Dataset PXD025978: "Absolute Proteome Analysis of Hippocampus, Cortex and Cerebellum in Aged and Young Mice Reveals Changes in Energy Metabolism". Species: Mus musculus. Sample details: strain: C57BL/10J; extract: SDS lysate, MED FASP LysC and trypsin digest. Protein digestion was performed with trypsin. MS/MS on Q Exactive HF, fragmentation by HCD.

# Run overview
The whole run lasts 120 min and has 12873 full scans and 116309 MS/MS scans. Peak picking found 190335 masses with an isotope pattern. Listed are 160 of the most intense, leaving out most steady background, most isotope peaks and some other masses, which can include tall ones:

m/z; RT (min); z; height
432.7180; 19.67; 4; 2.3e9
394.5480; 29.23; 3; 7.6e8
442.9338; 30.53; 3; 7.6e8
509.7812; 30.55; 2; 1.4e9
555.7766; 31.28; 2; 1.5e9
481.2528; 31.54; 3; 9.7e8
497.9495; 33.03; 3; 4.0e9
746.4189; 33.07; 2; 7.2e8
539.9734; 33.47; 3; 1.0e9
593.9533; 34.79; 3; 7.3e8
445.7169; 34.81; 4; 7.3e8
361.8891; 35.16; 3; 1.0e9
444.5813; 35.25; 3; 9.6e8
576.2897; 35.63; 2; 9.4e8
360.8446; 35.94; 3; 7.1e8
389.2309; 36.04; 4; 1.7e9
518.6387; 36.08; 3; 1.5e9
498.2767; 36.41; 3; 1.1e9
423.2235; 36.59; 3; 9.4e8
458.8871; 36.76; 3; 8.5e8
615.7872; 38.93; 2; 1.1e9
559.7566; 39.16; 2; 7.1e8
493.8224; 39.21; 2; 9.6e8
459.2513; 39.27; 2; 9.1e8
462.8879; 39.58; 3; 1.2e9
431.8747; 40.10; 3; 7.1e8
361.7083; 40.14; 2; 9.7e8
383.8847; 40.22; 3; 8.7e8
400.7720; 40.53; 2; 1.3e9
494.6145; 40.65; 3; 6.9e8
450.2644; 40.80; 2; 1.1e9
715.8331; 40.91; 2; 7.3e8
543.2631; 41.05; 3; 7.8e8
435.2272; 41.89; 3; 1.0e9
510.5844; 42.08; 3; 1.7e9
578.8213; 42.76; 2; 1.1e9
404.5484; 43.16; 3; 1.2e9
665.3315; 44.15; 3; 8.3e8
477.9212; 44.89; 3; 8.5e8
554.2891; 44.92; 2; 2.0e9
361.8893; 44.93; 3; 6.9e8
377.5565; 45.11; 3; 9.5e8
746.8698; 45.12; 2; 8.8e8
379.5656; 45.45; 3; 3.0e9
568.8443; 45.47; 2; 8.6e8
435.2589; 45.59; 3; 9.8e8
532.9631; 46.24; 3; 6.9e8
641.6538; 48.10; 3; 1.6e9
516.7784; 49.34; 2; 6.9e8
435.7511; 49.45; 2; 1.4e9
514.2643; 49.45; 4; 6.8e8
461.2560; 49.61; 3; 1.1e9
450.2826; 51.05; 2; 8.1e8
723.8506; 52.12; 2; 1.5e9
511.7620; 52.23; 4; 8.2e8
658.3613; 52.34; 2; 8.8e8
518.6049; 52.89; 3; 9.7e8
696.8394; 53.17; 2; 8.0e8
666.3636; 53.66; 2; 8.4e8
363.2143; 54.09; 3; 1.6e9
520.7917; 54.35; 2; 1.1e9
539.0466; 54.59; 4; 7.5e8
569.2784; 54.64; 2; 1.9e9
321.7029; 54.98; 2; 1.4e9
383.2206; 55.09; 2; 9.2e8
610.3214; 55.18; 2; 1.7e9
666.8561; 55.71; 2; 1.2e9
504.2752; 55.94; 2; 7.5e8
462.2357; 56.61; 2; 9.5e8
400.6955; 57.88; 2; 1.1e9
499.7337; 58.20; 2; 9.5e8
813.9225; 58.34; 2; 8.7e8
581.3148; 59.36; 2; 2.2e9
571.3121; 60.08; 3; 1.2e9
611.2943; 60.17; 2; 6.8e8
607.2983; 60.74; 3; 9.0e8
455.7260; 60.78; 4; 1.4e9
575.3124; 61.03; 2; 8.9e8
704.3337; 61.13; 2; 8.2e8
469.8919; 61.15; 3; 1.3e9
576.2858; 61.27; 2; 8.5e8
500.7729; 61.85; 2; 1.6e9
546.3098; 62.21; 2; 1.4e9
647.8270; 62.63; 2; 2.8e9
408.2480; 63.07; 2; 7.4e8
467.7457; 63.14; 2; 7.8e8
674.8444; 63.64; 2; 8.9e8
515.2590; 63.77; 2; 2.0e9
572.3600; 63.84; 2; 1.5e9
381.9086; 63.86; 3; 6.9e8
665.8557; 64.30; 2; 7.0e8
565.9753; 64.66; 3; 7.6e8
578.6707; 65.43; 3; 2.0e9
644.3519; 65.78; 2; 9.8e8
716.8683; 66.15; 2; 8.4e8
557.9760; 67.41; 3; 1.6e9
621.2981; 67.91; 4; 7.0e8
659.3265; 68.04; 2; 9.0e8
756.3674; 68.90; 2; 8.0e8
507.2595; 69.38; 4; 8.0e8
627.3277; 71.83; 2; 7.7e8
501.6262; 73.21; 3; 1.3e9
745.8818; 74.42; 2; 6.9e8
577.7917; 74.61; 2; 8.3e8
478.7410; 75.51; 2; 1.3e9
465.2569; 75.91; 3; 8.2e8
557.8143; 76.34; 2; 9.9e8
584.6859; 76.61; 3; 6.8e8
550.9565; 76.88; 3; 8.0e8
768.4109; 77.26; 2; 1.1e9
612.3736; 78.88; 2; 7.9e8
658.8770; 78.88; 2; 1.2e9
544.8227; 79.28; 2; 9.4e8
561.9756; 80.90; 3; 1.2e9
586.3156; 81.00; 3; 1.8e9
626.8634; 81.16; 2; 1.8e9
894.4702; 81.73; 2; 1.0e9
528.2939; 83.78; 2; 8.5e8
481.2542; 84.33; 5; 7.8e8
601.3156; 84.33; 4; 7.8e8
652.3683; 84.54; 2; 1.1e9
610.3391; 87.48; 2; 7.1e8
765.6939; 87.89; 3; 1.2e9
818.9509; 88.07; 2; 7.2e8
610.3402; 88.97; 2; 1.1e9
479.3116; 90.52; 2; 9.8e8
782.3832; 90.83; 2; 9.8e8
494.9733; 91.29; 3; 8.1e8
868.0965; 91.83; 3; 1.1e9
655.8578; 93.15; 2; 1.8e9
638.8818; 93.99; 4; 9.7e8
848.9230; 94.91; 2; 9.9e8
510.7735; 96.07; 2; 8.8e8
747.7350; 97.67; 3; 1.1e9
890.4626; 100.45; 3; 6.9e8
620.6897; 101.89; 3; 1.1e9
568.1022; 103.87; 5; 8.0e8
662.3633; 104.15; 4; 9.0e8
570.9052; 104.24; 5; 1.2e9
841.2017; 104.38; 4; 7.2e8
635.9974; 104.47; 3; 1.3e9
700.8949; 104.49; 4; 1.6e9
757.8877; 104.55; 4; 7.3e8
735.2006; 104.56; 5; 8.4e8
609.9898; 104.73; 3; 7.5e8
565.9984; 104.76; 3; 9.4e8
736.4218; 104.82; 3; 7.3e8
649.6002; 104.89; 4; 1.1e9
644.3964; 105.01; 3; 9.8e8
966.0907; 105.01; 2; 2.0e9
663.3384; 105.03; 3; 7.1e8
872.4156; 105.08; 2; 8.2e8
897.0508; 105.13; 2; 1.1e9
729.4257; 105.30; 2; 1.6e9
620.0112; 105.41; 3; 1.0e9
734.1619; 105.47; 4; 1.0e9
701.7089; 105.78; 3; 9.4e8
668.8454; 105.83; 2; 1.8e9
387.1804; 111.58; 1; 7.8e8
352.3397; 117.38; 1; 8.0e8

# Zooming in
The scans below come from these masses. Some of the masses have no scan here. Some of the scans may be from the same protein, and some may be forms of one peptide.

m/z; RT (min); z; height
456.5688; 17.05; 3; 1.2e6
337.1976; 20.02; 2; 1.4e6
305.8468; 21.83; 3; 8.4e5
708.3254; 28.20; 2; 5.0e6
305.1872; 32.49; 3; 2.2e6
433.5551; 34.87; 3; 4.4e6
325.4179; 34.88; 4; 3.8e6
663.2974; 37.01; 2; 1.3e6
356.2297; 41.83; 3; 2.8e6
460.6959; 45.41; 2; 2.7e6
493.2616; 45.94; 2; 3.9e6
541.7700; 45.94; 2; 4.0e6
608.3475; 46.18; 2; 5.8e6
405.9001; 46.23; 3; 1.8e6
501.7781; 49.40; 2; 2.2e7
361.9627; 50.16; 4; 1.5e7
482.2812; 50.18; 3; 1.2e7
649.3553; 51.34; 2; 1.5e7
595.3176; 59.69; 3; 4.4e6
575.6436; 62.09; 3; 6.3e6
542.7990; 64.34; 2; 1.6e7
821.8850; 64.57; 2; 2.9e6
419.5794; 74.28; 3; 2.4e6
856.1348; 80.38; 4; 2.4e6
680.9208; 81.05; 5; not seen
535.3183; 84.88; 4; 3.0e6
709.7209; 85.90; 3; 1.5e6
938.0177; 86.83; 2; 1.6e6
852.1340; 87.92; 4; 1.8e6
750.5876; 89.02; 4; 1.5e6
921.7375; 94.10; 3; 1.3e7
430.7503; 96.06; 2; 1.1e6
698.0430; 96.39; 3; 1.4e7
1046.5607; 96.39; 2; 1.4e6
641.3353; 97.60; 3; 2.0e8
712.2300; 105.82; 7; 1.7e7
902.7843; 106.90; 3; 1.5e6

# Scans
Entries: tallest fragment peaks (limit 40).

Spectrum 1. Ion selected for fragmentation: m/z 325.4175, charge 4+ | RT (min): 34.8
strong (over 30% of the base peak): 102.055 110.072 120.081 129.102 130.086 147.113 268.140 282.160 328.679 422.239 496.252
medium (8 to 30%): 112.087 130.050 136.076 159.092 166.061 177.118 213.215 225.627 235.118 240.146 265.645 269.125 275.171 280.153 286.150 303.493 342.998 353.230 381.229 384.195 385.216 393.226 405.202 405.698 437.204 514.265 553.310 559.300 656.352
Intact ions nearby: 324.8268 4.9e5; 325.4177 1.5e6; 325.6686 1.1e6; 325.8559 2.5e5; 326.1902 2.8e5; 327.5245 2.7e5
Best match: ERLDEPHFGAK, very strong
Source protein: Protein phosphatase 1L (Ppm1l, Q8BHN0)
Identified fragments:
mz,ion
102.06,a_1
110.07,imm H
112.09,imm R-NH3
120.08,imm F
129.10,y_1-H2O
130.09,y_1-NH3
147.11,y_1
235.12,internal-PH
268.14,b_2-H2O
269.13,b_2-NH3
275.17,y_3
280.15,y_5²⁺
286.15,b_2
328.68,y_6²⁺
384.20,y_7-H2O²⁺
385.22,internal-RLD
422.24,y_4
496.25,b_4-H2O
514.27,b_4
559.30,y_5
656.35,y_6

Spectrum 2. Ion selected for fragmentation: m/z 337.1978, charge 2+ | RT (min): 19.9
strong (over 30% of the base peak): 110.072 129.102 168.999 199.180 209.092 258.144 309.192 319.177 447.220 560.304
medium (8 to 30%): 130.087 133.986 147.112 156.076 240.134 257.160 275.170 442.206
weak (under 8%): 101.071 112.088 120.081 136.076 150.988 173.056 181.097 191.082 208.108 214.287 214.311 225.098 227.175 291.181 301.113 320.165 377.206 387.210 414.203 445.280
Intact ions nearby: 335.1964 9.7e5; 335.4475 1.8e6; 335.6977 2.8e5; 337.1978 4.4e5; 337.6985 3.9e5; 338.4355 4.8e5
Best match: unknown

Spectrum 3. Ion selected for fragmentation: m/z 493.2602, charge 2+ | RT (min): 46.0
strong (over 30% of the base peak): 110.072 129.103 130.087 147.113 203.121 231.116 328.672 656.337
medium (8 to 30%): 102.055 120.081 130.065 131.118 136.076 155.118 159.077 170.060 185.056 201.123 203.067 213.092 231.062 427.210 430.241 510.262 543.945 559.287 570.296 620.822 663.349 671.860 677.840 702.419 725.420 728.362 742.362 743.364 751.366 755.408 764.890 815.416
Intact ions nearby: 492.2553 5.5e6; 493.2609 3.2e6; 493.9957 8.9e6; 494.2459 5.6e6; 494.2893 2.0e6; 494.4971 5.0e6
Best match: VMVPEAPRS, very strong
Source protein: Hydroxyacyl-thioester dehydratase type 2 (Rpp14, J3QMX0)
Identified fragments:
mz,ion
102.06,imm E
203.12,a_2
231.12,b_2
328.67,y_6²⁺
430.24,y_4
559.29,y_5
656.34,y_6
755.41,y_7

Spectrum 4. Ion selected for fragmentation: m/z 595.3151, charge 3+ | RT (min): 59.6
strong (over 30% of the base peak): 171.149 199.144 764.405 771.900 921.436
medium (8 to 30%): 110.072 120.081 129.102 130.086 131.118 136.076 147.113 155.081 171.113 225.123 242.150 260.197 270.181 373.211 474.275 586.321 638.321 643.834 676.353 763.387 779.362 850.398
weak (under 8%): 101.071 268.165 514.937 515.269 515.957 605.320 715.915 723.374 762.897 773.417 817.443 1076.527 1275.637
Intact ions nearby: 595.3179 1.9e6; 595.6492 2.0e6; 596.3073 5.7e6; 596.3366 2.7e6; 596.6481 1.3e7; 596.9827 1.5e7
Best match: LQPGLPEARFGSGTPEK, strong
Source protein: F-actin-uncapping protein LRRC16A (Carmil1, Q6EDY6)
Identified fragments:
mz,ion
101.07,imm Q
120.08,imm F
129.10,y_1-H2O
130.09,y_1-NH3
147.11,y_1
225.12,b_2-NH3
242.15,b_2
268.17,internal-PGL
373.21,y_3
514.94,y_15³⁺
515.27,y_15³⁺ 13C
638.32,y_12²⁺
723.37,y_14²⁺
762.90,y_15-H2O²⁺
763.39,y_15-NH3²⁺
771.90,y_15²⁺
1275.64,y_12

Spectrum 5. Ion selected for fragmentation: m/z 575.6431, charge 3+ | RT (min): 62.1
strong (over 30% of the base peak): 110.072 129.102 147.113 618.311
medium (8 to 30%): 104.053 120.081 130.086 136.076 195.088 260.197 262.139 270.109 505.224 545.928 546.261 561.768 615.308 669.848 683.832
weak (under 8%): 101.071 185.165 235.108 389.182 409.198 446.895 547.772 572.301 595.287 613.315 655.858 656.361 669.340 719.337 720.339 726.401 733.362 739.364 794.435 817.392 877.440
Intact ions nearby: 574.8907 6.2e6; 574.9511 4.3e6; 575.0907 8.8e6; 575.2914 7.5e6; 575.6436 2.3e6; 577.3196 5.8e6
Best match: HGAEDRTQNIIMVLK, very strong
Source protein: Protein unc-13 homolog A (Unc13a, Q4KUS2)
Identified fragments:
mz,ion
101.07,imm Q
104.05,imm M
110.07,imm H
129.10,y_1-H2O
130.09,y_1-NH3
147.11,y_1
195.09,b_2
260.20,y_2
505.22,b_9²⁺
561.77,b_10²⁺
618.31,b_11²⁺
683.83,b_12²⁺
733.36,b_13²⁺
794.44,y_14²⁺

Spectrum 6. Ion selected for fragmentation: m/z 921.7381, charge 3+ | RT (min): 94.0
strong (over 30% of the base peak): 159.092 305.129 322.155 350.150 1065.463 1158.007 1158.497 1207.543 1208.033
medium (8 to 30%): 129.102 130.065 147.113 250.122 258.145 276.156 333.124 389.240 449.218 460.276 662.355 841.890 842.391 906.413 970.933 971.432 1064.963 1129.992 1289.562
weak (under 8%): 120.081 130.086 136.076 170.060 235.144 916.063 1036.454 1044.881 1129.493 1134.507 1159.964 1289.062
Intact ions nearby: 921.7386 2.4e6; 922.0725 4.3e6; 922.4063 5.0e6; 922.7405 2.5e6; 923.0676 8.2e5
Best match: WYVGEGMEEGEFSEAREDMAALEK, very strong
Source protein: Tubulin alpha-1A chain (Tuba1a, P68369) (or a close relative)
Identified fragments:
mz,ion
120.08,imm F
129.10,y_1-H2O
130.09,y_1-NH3
136.08,imm Y
147.11,y_1
159.09,imm W
258.15,y_2-H2O
276.16,y_2
322.16,a_2
350.15,b_2
389.24,y_3
449.22,b_3
460.28,y_4
662.36,y_6
841.89,y_15²⁺
842.39,y_15²⁺ 13C
916.06,precursor-NH3³⁺
970.93,y_17²⁺
971.43,y_17²⁺ 13C
1036.45,y_18²⁺
1064.96,y_19²⁺
1065.46,y_19²⁺ 13C
1129.49,y_20²⁺
1129.99,y_20²⁺ 13C
1289.06,y_23²⁺
1289.56,y_23²⁺ 13C

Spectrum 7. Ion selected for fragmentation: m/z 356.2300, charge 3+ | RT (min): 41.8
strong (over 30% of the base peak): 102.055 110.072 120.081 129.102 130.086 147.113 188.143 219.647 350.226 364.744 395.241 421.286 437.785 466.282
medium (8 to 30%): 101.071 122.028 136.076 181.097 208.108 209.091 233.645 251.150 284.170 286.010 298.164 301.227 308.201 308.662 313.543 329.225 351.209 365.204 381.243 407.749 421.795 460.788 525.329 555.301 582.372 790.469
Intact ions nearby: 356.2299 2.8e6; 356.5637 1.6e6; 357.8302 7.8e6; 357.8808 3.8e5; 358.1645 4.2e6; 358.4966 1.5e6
Best match: QPLLRAQLK, very strong
Source protein: Protein O-linked-mannose beta-1,4-N-acetylglucosaminyltransferase 2 (Pomgnt2, Q8BW41)
Identified fragments:
mz,ion
101.07,a_1
129.10,y_1-H2O
130.09,y_1-NH3
147.11,y_1
208.11,b_2-H2O
209.09,b_2-NH3
308.20,y_5²⁺
313.54,y_8³⁺
350.23,precursor-H2O³⁺
364.74,y_6²⁺
395.24,b_7-H2O²⁺
421.29,y_7²⁺
460.79,b_8²⁺

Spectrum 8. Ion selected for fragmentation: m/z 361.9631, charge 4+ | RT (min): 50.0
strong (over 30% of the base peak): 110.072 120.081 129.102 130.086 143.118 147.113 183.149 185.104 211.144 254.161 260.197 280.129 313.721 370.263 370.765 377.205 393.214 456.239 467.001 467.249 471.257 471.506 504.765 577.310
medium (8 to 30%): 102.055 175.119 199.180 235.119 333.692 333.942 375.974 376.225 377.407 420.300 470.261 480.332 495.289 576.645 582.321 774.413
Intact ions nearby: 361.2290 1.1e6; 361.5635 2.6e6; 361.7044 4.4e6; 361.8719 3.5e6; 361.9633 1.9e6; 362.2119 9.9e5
Best match: LPLLPHEVRGADK, strong
Source protein: ATPase GET3 (Get3, O54984)
Identified fragments:
mz,ion
102.06,imm E
110.07,imm H
129.10,y_1-H2O
130.09,y_1-NH3
147.11,y_1
183.15,a_2
211.14,b_2
333.69,y_12⁴⁺
333.94,y_12⁴⁺ 13C
456.24,y_8²⁺
504.77,y_9²⁺
774.41,y_7

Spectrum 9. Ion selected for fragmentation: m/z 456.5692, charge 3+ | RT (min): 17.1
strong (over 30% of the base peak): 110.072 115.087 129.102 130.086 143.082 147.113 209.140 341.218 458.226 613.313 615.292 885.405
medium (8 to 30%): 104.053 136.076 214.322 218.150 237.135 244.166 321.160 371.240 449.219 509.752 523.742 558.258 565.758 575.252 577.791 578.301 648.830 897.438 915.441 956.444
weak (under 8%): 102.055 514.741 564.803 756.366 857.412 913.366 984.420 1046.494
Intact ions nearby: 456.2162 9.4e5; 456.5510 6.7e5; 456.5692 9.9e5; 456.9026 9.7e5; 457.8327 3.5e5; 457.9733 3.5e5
Best match: AAAERAQEAEPPK, very strong
Source protein: Protein unc-13 homolog A (Unc13a, Q4KUS2)
Identified fragments:
mz,ion
102.06,imm E
115.09,a_2
129.10,y_1-H2O
130.09,y_1-NH3
143.08,b_2
147.11,y_1
244.17,y_2
341.22,y_3
577.79,y_10²⁺
613.31,y_11²⁺
648.83,y_12²⁺

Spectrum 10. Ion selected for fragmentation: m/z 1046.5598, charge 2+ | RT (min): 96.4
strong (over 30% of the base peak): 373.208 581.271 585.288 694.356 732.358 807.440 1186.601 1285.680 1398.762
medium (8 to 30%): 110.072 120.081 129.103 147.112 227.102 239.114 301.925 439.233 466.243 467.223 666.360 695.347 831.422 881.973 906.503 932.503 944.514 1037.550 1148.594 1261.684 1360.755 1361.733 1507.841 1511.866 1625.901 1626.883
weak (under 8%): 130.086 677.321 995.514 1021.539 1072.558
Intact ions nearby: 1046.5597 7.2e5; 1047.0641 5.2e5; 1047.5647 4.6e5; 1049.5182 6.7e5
Best match: IDTHNIIVNQLVFPDPEK, very strong
Source protein: ATPase GET3 (Get3, O54984)
Identified fragments:
mz,ion
110.07,imm H
120.08,imm F
129.10,y_1-H2O
130.09,y_1-NH3
147.11,y_1
227.10,internal-PE
239.11,internal-TH
373.21,y_3
439.23,a_4
466.24,internal-THNI
467.22,b_4
581.27,b_5
585.29,y_5
666.36,a_6
677.32,b_6-NH3
694.36,b_6
732.36,y_6
807.44,b_7
831.42,y_7
881.97,y_15²⁺
906.50,b_8
932.50,y_16²⁺
944.51,y_8
1037.55,precursor-H2O²⁺
1072.56,y_9
1148.59,b_10
1186.60,y_10
1261.68,b_11
1285.68,y_11
1360.76,b_12
1398.76,y_12
1507.84,b_13
1511.87,y_13
1625.90,y_14

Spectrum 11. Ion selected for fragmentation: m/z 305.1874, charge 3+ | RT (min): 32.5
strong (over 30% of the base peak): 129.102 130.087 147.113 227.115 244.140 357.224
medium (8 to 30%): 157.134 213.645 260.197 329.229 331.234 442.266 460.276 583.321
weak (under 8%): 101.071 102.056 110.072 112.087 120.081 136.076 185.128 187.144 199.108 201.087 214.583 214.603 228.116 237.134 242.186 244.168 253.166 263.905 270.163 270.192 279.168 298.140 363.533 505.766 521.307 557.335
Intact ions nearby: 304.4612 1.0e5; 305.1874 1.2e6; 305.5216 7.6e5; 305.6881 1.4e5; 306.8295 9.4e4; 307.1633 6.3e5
Best match: SRLPEALK, very strong
Source protein: Protein phosphatase 1L (Ppm1l, Q8BHN0)
Identified fragments:
mz,ion
102.06,imm E
112.09,imm R-NH3
129.10,y_1-H2O
130.09,y_1-NH3
147.11,y_1
157.13,internal-AL-CO
185.13,internal-AL
201.09,internal-EA
227.12,b_2-NH3
228.12,b_2-NH3 13C
242.19,y_2-H2O
244.14,b_2
260.20,y_2
270.16,y_5-H2O²⁺
270.19,internal-RL
279.17,y_5²⁺
298.14,internal-PEA
329.23,a_3
331.23,y_3
357.22,b_3
442.27,y_4-H2O
460.28,y_4
583.32,b_5

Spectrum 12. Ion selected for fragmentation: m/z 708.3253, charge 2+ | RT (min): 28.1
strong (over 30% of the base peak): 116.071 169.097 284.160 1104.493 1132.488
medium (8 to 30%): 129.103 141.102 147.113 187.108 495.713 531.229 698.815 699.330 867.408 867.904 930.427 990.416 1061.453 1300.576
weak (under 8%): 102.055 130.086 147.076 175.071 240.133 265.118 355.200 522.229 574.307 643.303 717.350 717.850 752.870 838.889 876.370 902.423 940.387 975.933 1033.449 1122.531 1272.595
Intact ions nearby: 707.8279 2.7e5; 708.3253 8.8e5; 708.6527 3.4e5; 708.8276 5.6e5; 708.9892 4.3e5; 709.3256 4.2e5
Best match: SDTRSAEEGGAAPAP, strong
Source protein: Protein unc-13 homolog A (Unc13a, Q4KUS2)
Identified fragments:
mz,ion
102.06,imm E
116.07,y_1
169.10,y_2-H2O
175.07,a_2
187.11,y_2
240.13,internal-AAP
284.16,y_3
355.20,y_4
495.71,b_10²⁺
522.23,b_11-H2O²⁺
531.23,b_11²⁺
876.37,b_8
990.42,b_10
1033.45,a_11
1061.45,b_11
1104.49,a_12
1132.49,b_12
1300.58,b_14

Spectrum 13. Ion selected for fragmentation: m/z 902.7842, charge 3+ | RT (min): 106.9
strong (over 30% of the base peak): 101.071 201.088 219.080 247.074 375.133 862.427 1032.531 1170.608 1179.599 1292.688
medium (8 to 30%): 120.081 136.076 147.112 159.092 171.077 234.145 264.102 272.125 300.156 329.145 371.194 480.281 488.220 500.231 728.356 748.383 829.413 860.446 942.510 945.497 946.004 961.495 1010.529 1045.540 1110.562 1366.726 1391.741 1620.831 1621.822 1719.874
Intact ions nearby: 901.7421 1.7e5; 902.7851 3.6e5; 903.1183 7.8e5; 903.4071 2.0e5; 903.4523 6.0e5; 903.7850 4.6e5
Best match: DMQLEAEAVVNDVLFAVNHMFVSK, very strong
Source protein: GSK3B-interacting protein (Gskip, Q8BGR8)
Identified fragments:
mz,ion
101.07,imm Q
120.08,imm F
147.11,y_1
201.09,internal-EA
219.08,a_2
234.15,y_2
247.07,b_2
272.13,internal-AEA
300.16,internal-EAV
329.15,internal-VND
371.19,internal-QLE
375.13,b_3
480.28,y_4
488.22,b_4
748.38,y_6
860.45,y_15²⁺
862.43,y_7
945.50,y_17²⁺
946.00,y_17²⁺ 13C
961.50,y_8
1032.53,y_9
1045.54,y_19²⁺
1179.60,y_10
1292.69,y_11
1391.74,y_12
1620.83,y_14
1621.82,y_14 13C
1719.87,y_15

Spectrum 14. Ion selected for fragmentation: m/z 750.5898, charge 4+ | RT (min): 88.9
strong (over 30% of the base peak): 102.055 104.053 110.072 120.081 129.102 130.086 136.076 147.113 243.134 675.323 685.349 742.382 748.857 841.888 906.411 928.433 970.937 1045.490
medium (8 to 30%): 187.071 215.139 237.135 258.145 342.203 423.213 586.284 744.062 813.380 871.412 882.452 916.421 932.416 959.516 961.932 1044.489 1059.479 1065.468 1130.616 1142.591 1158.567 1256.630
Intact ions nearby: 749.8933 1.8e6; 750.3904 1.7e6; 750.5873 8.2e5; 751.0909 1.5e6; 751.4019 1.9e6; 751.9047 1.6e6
Against scan 6, the neutral mass is about 236.14 Da heavier. Shared peaks include scan 6's y_1, y_15²⁺ and y_17²⁺. Shifted by that mass: that scan's b_2 to 586.28 (b_4 here), b_3 to 685.35 (b_5 here).
Best match: VHWYVGEGMEEGEFSEAREDMAALEK, very strong
Source protein: Tubulin alpha-1A chain (Tuba1a, P68369) (or a close relative)
Identified fragments:
mz,ion
102.06,imm E
104.05,imm M
110.07,imm H
120.08,imm F
129.10,y_1-H2O
130.09,y_1-NH3
136.08,imm Y
147.11,y_1
187.07,internal-GE
215.14,internal-LE-CO
237.14,b_2
243.13,internal-LE
258.15,y_2-H2O
423.21,b_3
586.28,b_4
675.32,y_12²⁺
685.35,b_5
748.86,y_13²⁺
813.38,y_14²⁺
841.89,y_15²⁺
871.41,b_7
928.43,b_8
961.93,y_17-H2O²⁺
970.94,y_17²⁺
1045.49,y_9-NH3
1059.48,b_9

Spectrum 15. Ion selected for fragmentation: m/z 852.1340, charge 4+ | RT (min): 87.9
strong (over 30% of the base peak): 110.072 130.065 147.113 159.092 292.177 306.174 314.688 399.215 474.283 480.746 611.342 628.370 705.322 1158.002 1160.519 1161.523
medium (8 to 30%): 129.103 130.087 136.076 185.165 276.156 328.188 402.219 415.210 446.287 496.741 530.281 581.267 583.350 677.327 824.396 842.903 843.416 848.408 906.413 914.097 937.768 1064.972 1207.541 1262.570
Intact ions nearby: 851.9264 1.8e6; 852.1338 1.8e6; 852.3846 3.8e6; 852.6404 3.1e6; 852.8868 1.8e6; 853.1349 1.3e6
Best match: RAFVHWYVGEGM[Oxidation]EEGEFSEAREDM[Oxidation]AALEK, strong
Source protein: Tubulin alpha-1A chain (Tuba1a, P68369) (or a close relative)
Identified fragments:
mz,ion
110.07,imm H
129.10,y_1-H2O
130.09,y_1-NH3
136.08,imm Y
147.11,y_1
159.09,imm W
276.16,y_2
306.17,b_5²⁺
399.22,b_6²⁺
446.29,a_4
474.28,b_4
480.75,b_7²⁺
530.28,b_8²⁺
583.35,a_5
611.34,b_5

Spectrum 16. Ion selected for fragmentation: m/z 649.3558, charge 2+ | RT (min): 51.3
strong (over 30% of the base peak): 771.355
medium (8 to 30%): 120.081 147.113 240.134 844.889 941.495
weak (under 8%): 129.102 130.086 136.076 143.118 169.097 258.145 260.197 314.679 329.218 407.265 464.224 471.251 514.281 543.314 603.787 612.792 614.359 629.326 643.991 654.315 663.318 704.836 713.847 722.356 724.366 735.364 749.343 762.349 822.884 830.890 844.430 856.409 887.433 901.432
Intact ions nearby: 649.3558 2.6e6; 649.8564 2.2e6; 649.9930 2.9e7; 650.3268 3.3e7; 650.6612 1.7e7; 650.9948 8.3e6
Best match: VSAVPTEAPEVAK, very strong
Source protein: Protein unc-13 homolog A (Unc13a, Q4KUS2)
Identified fragments:
mz,ion
129.10,y_1-H2O
130.09,y_1-NH3
147.11,y_1
169.10,b_2-H2O
240.13,b_3-H2O
258.15,b_3
471.25,y_9²⁺
543.31,y_5
941.50,y_9

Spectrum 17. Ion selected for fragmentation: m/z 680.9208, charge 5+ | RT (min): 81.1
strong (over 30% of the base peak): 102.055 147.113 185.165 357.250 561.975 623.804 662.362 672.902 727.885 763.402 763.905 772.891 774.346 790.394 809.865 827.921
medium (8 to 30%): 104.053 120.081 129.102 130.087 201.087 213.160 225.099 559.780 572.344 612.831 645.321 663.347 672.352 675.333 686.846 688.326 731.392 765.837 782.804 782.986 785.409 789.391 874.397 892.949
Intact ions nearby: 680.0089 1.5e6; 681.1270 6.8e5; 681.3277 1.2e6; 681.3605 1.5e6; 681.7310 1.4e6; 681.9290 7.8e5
Best match: unassigned

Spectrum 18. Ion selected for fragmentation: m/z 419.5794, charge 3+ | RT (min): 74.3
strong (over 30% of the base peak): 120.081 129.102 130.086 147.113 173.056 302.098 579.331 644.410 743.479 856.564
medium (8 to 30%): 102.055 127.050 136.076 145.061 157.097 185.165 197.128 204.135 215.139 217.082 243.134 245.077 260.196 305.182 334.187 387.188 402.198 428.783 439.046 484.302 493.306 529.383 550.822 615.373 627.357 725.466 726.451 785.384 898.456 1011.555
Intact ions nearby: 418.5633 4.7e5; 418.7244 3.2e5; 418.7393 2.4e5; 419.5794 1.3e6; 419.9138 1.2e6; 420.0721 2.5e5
Best match: VGDEIVDRILK, very strong
Source protein: Phospholipase D2 (Pld2, P97813)
Identified fragments:
mz,ion
102.06,imm E
129.10,a_2
130.09,y_1-NH3
145.06,internal-GD-CO
147.11,y_1
157.10,b_2
173.06,internal-GD
215.14,internal-EI-CO
217.08,internal-DE-CO
243.13,internal-EI
245.08,internal-DE
260.20,y_2
302.10,internal-GDE
428.78,y_7²⁺
484.30,y_8-H2O²⁺
493.31,y_8²⁺
529.38,y_4
550.82,y_9²⁺
579.33,y_10²⁺
644.41,y_5
725.47,y_6-H2O
726.45,y_6-NH3
743.48,y_6
856.56,y_7

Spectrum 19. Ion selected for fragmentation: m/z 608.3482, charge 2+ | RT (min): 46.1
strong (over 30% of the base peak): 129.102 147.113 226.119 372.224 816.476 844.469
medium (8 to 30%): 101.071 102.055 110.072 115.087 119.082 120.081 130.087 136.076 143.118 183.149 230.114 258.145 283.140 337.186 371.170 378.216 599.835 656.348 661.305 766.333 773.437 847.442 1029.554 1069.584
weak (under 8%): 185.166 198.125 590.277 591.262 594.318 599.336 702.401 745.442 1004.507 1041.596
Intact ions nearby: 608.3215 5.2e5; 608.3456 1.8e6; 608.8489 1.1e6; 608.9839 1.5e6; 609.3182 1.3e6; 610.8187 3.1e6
Best match: RISFPTAAPQK, strong
Source protein: Protein unc-13 homolog A (Unc13a, Q4KUS2)
Identified fragments:
mz,ion
101.07,imm Q
120.08,imm F
129.10,y_1-H2O
130.09,y_1-NH3
147.11,y_1
198.13,internal-PQ-CO
226.12,internal-PQ
258.15,y_2-NH3
372.22,y_3
378.22,b_7-H2O²⁺
599.34,precursor-H2O²⁺
599.84,precursor-NH3²⁺
702.40,b_6
745.44,a_7
773.44,b_7
816.48,a_8
844.47,b_8
1069.58,b_10

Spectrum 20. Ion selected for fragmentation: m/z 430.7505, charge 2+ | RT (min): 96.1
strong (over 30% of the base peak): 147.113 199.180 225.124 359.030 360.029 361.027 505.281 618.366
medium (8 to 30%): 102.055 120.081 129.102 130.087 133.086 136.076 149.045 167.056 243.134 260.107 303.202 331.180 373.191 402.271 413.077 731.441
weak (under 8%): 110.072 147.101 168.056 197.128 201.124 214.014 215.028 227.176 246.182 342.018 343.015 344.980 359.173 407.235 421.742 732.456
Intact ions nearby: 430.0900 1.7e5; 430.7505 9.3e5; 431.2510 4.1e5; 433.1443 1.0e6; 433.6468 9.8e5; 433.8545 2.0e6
Best match: [Acetyl]-SLLCVGVK, very strong
Source protein: Protein unc-13 homolog A (Unc13a, Q4KUS2)
Identified fragments:
mz,ion
102.06,a_1
129.10,y_1-H2O
130.09,y_1-NH3
147.11,y_1
199.18,internal-LL-CO
225.12,b_2-H2O
227.18,internal-LL
243.13,b_2
246.18,y_2
260.11,internal-CVG
303.20,y_3
359.17,internal-CVGV
373.19,internal-LCVG
402.27,y_4
421.74,precursor-H2O²⁺
505.28,y_5
618.37,y_6

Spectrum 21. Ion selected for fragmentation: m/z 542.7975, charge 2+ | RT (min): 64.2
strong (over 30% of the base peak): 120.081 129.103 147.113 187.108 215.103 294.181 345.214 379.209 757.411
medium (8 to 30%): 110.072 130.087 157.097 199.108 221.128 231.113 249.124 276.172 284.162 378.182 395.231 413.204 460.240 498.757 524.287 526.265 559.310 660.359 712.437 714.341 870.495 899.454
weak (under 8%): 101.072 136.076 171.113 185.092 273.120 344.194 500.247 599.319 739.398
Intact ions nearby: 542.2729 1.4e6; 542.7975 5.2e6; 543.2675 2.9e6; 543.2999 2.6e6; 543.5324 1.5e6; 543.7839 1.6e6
Best match: DVLPTVDPTK, very strong
Source protein: Protein FAM177A1 (Fam177a1, Q8BR63)
Identified fragments:
mz,ion
129.10,y_1-H2O
130.09,y_1-NH3
147.11,y_1
171.11,internal-PT-CO
187.11,a_2
199.11,internal-PT
215.10,b_2
345.21,y_3
379.21,y_7²⁺
413.20,internal-PTVD
460.24,y_4
559.31,y_5
660.36,y_6
739.40,y_7-H2O
757.41,y_7
870.50,y_8

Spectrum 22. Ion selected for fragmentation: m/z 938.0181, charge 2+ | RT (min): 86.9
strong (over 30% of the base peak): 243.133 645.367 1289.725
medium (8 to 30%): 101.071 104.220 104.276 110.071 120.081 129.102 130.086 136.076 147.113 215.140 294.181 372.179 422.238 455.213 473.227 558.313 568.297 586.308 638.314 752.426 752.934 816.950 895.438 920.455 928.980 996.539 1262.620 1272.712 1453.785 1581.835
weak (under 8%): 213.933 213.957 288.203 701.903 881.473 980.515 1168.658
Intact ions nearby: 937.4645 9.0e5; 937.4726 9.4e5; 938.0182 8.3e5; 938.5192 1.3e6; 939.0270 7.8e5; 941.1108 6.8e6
Best match: LEETLPVIRSVSEQFK, very strong
Source protein: ATPase GET3 (Get3, O54984)
Identified fragments:
mz,ion
101.07,imm Q
120.08,imm F
129.10,y_1-H2O
130.09,y_1-NH3
147.11,y_1
215.14,a_2
243.13,b_2
294.18,y_2
372.18,b_3
422.24,y_3
455.21,b_4-H2O
473.23,b_4
558.31,a_5
568.30,b_5-H2O
586.31,b_5
638.31,y_5
645.37,y_11²⁺
701.90,y_12²⁺
752.43,y_13²⁺
752.93,y_13²⁺ 13C
816.95,y_14²⁺
881.47,y_15²⁺
980.52,y_8
1272.71,y_11-NH3
1289.73,y_11
1453.79,b_13
1581.84,b_14

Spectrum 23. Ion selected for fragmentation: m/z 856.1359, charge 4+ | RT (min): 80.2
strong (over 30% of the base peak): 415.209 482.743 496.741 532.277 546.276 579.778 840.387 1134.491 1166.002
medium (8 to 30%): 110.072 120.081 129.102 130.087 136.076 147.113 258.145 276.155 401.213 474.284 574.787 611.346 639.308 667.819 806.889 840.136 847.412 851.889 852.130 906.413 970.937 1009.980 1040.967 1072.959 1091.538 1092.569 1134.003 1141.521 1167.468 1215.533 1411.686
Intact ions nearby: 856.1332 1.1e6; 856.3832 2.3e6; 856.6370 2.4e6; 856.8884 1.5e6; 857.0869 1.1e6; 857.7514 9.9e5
Best match: RAFVHW[Dioxidation]YVGEGM[Oxidation]EEGEFSEAREDMAALEK, very weak; or RAFVHW[Dioxidation]YVGEGMEEGEFSEAREDM[Oxidation]AALEK, very weak
The site of the modification is ambiguous.
Source protein: Tubulin alpha-1A chain (Tuba1a, P68369) (or a close relative), if the peptide is right
Identified fragments, assuming the first:
mz,ion
110.07,imm H
120.08,imm F
129.10,y_1-H2O
130.09,y_1-NH3
136.08,imm Y
147.11,y_1
258.15,y_2-H2O
276.16,y_2
415.21,b_6²⁺
474.28,b_4
496.74,b_7²⁺
546.28,b_8²⁺
574.79,b_9²⁺
611.35,b_5
639.31,b_10²⁺
667.82,b_11²⁺
840.14,precursor-CH4SO⁴⁺
840.39,precursor-CH4SO⁴⁺ 13C
851.89,precursor-NH3⁴⁺
906.41,y_8
970.94,y_17²⁺
1040.97,y_19-CH4SO²⁺
1072.96,y_19²⁺
1091.54,b_8
1166.00,y_21²⁺
1215.53,y_22²⁺

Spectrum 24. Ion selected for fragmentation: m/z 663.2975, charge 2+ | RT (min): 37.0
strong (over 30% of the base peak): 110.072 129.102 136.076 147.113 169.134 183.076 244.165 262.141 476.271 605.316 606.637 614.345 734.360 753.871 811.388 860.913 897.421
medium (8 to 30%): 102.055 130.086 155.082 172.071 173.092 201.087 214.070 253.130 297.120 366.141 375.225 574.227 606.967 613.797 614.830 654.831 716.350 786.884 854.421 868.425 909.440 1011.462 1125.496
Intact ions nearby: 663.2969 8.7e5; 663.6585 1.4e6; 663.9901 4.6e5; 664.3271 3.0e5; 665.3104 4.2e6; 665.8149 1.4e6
Best match: EANNYEETLDK, very strong
Source protein: Secretogranin-3 (Scg3, P47867)
Identified fragments:
mz,ion
102.06,a_1
129.10,y_1-H2O
130.09,y_1-NH3
136.08,imm Y
147.11,y_1
173.09,a_2
183.08,b_2-H2O
201.09,b_2
262.14,y_2
297.12,b_3-H2O
375.23,y_3
476.27,y_4
574.23,b_5-H2O
605.32,y_5
716.35,y_6-H2O
734.36,y_6
897.42,y_7
1011.46,y_8
1125.50,y_9

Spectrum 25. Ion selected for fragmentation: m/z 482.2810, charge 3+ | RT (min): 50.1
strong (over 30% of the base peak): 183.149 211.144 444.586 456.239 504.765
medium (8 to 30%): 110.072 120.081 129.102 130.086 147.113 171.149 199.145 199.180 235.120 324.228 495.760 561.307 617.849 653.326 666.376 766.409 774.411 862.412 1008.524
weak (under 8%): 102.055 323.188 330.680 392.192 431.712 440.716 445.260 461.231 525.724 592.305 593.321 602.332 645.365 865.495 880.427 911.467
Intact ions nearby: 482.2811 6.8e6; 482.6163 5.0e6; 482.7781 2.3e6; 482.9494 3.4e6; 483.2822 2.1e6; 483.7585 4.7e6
Same neutral mass as scan 8, in a different charge state and at about the same time. The peaks in common include that scan's b_2, y_1, y_7, y_8²⁺ and y_9²⁺.
Best match: LPLLPHEVRGADK, very strong
Source protein: ATPase GET3 (Get3, O54984)
Identified fragments:
mz,ion
102.06,imm E
110.07,imm H
129.10,y_1-H2O
130.09,y_1-NH3
147.11,y_1
183.15,a_2
211.14,b_2
235.12,internal-PH
323.19,y_6²⁺
324.23,b_3
444.59,y_12³⁺
456.24,y_8²⁺
495.76,y_9-H2O²⁺
504.77,y_9²⁺
561.31,y_10²⁺
617.85,y_11²⁺
645.37,y_6
666.38,y_12²⁺
774.41,y_7
911.47,y_8
1008.52,y_9

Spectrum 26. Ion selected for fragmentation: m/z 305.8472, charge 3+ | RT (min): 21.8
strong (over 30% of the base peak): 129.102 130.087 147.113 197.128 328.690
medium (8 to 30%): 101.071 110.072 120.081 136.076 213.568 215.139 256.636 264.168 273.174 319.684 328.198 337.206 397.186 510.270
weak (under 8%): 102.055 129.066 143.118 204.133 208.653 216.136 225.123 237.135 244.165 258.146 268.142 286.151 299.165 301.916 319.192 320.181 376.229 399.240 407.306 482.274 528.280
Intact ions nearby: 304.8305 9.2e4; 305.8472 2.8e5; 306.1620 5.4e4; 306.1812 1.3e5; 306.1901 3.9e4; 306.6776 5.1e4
Best match: no confident match

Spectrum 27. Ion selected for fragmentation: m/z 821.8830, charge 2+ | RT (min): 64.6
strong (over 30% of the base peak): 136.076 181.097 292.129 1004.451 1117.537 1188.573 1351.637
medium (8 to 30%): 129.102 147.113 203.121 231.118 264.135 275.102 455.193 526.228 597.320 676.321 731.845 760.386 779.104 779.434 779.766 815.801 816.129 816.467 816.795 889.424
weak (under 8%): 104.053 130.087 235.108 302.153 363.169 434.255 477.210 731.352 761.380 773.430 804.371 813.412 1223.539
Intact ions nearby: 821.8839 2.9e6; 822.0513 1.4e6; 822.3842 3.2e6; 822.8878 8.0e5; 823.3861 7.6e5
Best match: YQYAIDEYYRMK, very strong
Source protein: Protein FAM177A1 (Fam177a1, Q8BR63)
Identified fragments:
mz,ion
104.05,imm M
129.10,y_1-H2O
130.09,y_1-NH3
136.08,imm Y
147.11,y_1
235.11,internal-YA
264.14,a_2
275.10,b_2-NH3
292.13,b_2
363.17,internal-QYA
434.26,y_3
455.19,b_3
526.23,b_4
597.32,y_4
676.32,y_10²⁺
731.35,y_11-H2O²⁺
731.85,y_11-NH3²⁺
760.39,y_5
889.42,y_6
1004.45,y_7
1117.54,y_8
1188.57,y_9
1351.64,y_10

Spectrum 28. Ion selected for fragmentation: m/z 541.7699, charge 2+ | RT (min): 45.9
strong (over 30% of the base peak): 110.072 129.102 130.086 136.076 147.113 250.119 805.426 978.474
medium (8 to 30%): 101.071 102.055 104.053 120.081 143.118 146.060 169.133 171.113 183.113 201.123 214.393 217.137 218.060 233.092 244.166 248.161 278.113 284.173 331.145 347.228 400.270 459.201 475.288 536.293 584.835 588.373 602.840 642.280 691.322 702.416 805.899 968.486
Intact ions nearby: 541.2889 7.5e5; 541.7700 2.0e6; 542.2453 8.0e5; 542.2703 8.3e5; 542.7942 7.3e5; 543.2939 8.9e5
Best match: NYCNIQVTK, very strong
Source protein: Coatomer subunit delta (Arcn1, Q5XJY5)
Identified fragments:
mz,ion
101.07,imm Q
129.10,y_1-H2O
130.09,y_1-NH3
136.08,imm Y
147.11,y_1
183.11,internal-VT-H2O
201.12,internal-VT
218.06,internal-CN
248.16,y_2
250.12,a_2
278.11,b_2
331.15,internal-CNI
347.23,y_3
459.20,internal-CNIQ
475.29,y_4
588.37,y_5
702.42,y_6
805.43,y_7
968.49,y_8

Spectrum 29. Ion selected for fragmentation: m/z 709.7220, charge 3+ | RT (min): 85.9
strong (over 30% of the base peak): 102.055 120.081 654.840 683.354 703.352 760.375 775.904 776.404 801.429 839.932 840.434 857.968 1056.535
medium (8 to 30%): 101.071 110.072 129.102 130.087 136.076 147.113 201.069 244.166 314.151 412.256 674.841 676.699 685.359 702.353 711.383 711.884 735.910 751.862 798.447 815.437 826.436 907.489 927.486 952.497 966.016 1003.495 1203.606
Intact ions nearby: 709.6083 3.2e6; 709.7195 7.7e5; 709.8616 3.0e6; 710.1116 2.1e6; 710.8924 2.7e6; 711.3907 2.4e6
Best match: VPCILMNNTQQLRVQLEK, strong
Source protein: Protein unc-13 homolog A (Unc13a, Q4KUS2)
Identified fragments:
mz,ion
101.07,imm Q
102.06,imm E
129.10,y_1-H2O
130.09,y_1-NH3
147.11,y_1
676.70,y_17³⁺
735.91,y_12²⁺
801.43,y_13²⁺
857.97,y_14²⁺
966.02,y_16²⁺

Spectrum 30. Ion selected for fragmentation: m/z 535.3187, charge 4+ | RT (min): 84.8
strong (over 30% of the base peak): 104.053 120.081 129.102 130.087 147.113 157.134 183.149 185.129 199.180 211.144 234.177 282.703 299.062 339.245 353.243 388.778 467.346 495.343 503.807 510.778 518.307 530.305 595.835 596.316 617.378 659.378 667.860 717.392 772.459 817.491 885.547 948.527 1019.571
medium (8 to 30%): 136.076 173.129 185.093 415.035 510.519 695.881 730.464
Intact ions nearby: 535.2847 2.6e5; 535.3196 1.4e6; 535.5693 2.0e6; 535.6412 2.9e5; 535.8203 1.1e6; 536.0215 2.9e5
Best match: RKPIPLVSDLAMSLVQSRK, very strong
Source protein: Protein unc-13 homolog A (Unc13a, Q4KUS2)
Identified fragments:
mz,ion
104.05,imm M
129.10,y_1-H2O
130.09,y_1-NH3
147.11,y_1
353.24,b_6²⁺
467.35,a_4
495.34,b_4
503.81,b_9²⁺
518.31,y_4
617.38,y_5
667.86,y_12²⁺
717.39,y_13²⁺
730.46,y_6
817.49,y_7
948.53,y_8
1019.57,y_9

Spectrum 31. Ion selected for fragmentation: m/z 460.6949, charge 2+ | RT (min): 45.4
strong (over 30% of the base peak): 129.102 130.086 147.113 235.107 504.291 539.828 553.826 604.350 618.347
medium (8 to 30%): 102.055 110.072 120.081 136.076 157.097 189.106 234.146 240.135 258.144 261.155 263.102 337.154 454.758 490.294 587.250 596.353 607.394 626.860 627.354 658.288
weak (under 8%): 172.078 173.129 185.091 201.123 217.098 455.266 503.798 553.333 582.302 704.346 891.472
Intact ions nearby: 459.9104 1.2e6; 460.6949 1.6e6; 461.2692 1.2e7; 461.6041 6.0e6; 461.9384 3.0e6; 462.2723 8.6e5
Best match: DFASYCSK, very strong
Source protein: Protein unc-13 homolog A (Unc13a, Q4KUS2)
Identified fragments:
mz,ion
120.08,imm F
129.10,y_1-H2O
130.09,y_1-NH3
136.08,imm Y
147.11,y_1
234.15,y_2
235.11,a_2
263.10,b_2
337.15,y_3
587.25,y_5
658.29,y_6

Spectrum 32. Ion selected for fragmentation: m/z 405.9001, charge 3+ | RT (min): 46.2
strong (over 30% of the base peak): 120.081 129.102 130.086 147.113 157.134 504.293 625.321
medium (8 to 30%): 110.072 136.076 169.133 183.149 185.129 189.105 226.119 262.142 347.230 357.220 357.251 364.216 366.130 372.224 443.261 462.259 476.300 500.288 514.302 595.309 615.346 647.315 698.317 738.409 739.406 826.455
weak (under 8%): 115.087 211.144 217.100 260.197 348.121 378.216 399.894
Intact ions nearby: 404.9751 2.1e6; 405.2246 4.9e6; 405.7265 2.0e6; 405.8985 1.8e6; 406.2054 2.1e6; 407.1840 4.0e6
Best match: RISFPTAAPQK, very strong
Source protein: Protein unc-13 homolog A (Unc13a, Q4KUS2)
Identified fragments:
mz,ion
120.08,imm F
129.10,y_1-H2O
130.09,y_1-NH3
147.11,y_1
357.22,b_3
372.22,y_3
378.22,b_7-H2O²⁺
399.89,precursor-H2O³⁺
443.26,y_4
462.26,b_9-H2O²⁺
476.30,a_4
504.29,b_4
514.30,y_5
615.35,y_6
826.46,b_8-H2O

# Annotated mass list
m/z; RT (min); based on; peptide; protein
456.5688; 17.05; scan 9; AAAERAQEAEPPK; Unc13a
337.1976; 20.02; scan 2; unknown; -
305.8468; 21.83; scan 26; unknown; -
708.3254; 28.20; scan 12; SDTRSAEEGGAAPAP; Unc13a
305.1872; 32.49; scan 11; SRLPEALK; Ppm1l
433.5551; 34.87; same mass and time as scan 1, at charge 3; ERLDEPHFGAK; Ppm1l
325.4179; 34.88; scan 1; ERLDEPHFGAK; Ppm1l
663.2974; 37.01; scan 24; EANNYEETLDK; Scg3
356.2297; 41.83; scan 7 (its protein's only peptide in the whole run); QPLLRAQLK; Pomgnt2 (rests on one peptide)
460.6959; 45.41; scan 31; DFASYCSK; Unc13a
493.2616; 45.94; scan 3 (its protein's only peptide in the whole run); VMVPEAPRS; Rpp14 (rests on one peptide)
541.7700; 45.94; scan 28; NYCNIQVTK; Arcn1
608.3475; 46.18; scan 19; RISFPTAAPQK; Unc13a
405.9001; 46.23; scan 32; RISFPTAAPQK; Unc13a
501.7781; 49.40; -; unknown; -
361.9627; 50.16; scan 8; LPLLPHEVRGADK; Get3
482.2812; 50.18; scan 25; LPLLPHEVRGADK; Get3
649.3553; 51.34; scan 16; VSAVPTEAPEVAK; Unc13a
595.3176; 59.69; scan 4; LQPGLPEARFGSGTPEK; Carmil1
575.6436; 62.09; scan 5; HGAEDRTQNIIMVLK; Unc13a
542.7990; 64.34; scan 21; DVLPTVDPTK; Fam177a1
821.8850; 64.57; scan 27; YQYAIDEYYRMK; Fam177a1
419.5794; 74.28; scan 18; VGDEIVDRILK; Pld2
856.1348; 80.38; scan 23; RAFVHW[Dioxidation]YVGEGM[Oxidation]EEGEFSEAREDMAALEK (only a guess); Tuba1a (or a close relative), if the peptide is right
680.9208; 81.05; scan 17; unknown; -
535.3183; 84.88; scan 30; RKPIPLVSDLAMSLVQSRK; Unc13a
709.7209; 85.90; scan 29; VPCILMNNTQQLRVQLEK; Unc13a
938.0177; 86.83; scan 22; LEETLPVIRSVSEQFK; Get3
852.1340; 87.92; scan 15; RAFVHWYVGEGM[Oxidation]EEGEFSEAREDM[Oxidation]AALEK; Tuba1a (or a close relative)
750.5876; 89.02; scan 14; VHWYVGEGMEEGEFSEAREDMAALEK; Tuba1a (or a close relative)
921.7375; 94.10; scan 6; WYVGEGMEEGEFSEAREDMAALEK; Tuba1a (or a close relative)
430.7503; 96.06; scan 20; [Acetyl]-SLLCVGVK; Unc13a
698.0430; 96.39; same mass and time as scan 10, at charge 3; IDTHNIIVNQLVFPDPEK; Get3
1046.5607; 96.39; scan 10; IDTHNIIVNQLVFPDPEK; Get3
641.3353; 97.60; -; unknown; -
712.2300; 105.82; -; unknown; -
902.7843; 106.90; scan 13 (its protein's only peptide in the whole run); DMQLEAEAVVNDVLFAVNHMFVSK; Gskip (rests on one peptide)

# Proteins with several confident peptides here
- Scans 1 and 11: 2 peptides of Protein phosphatase 1L (Ppm1l, Q8BHN0). These scans cover residues 141-148 and 319-329 of its 360 residues.
- Scans 5, 9, 12, 16, 19, 20, 29, 30, 31 and 32: 9 peptides of Protein unc-13 homolog A (Unc13a, Q4KUS2). These scans cover residues 2-9, 383-393, 397-409, 421-433, 506-524, 623-637, 1248-1255, 1260-1277 and 1698-1712 of its 1712 residues.
- Scans 6, 14 and 15: 3 peptides of Tubulin alpha-1A chain (Tuba1a, P68369). These scans cover residues 402-430 of its 451 residues. Each could also come from a close relative. Scan 23 may belong here too.
- Scans 8, 10, 22 and 25: 3 peptides of ATPase GET3 (Get3, O54984). These scans cover residues 222-237, 270-287 and 318-330 of its 348 residues.
- Scans 21 and 27: 2 peptides of Protein FAM177A1 (Fam177a1, Q8BR63). These scans cover residues 78-87 and 127-138 of its 207 residues.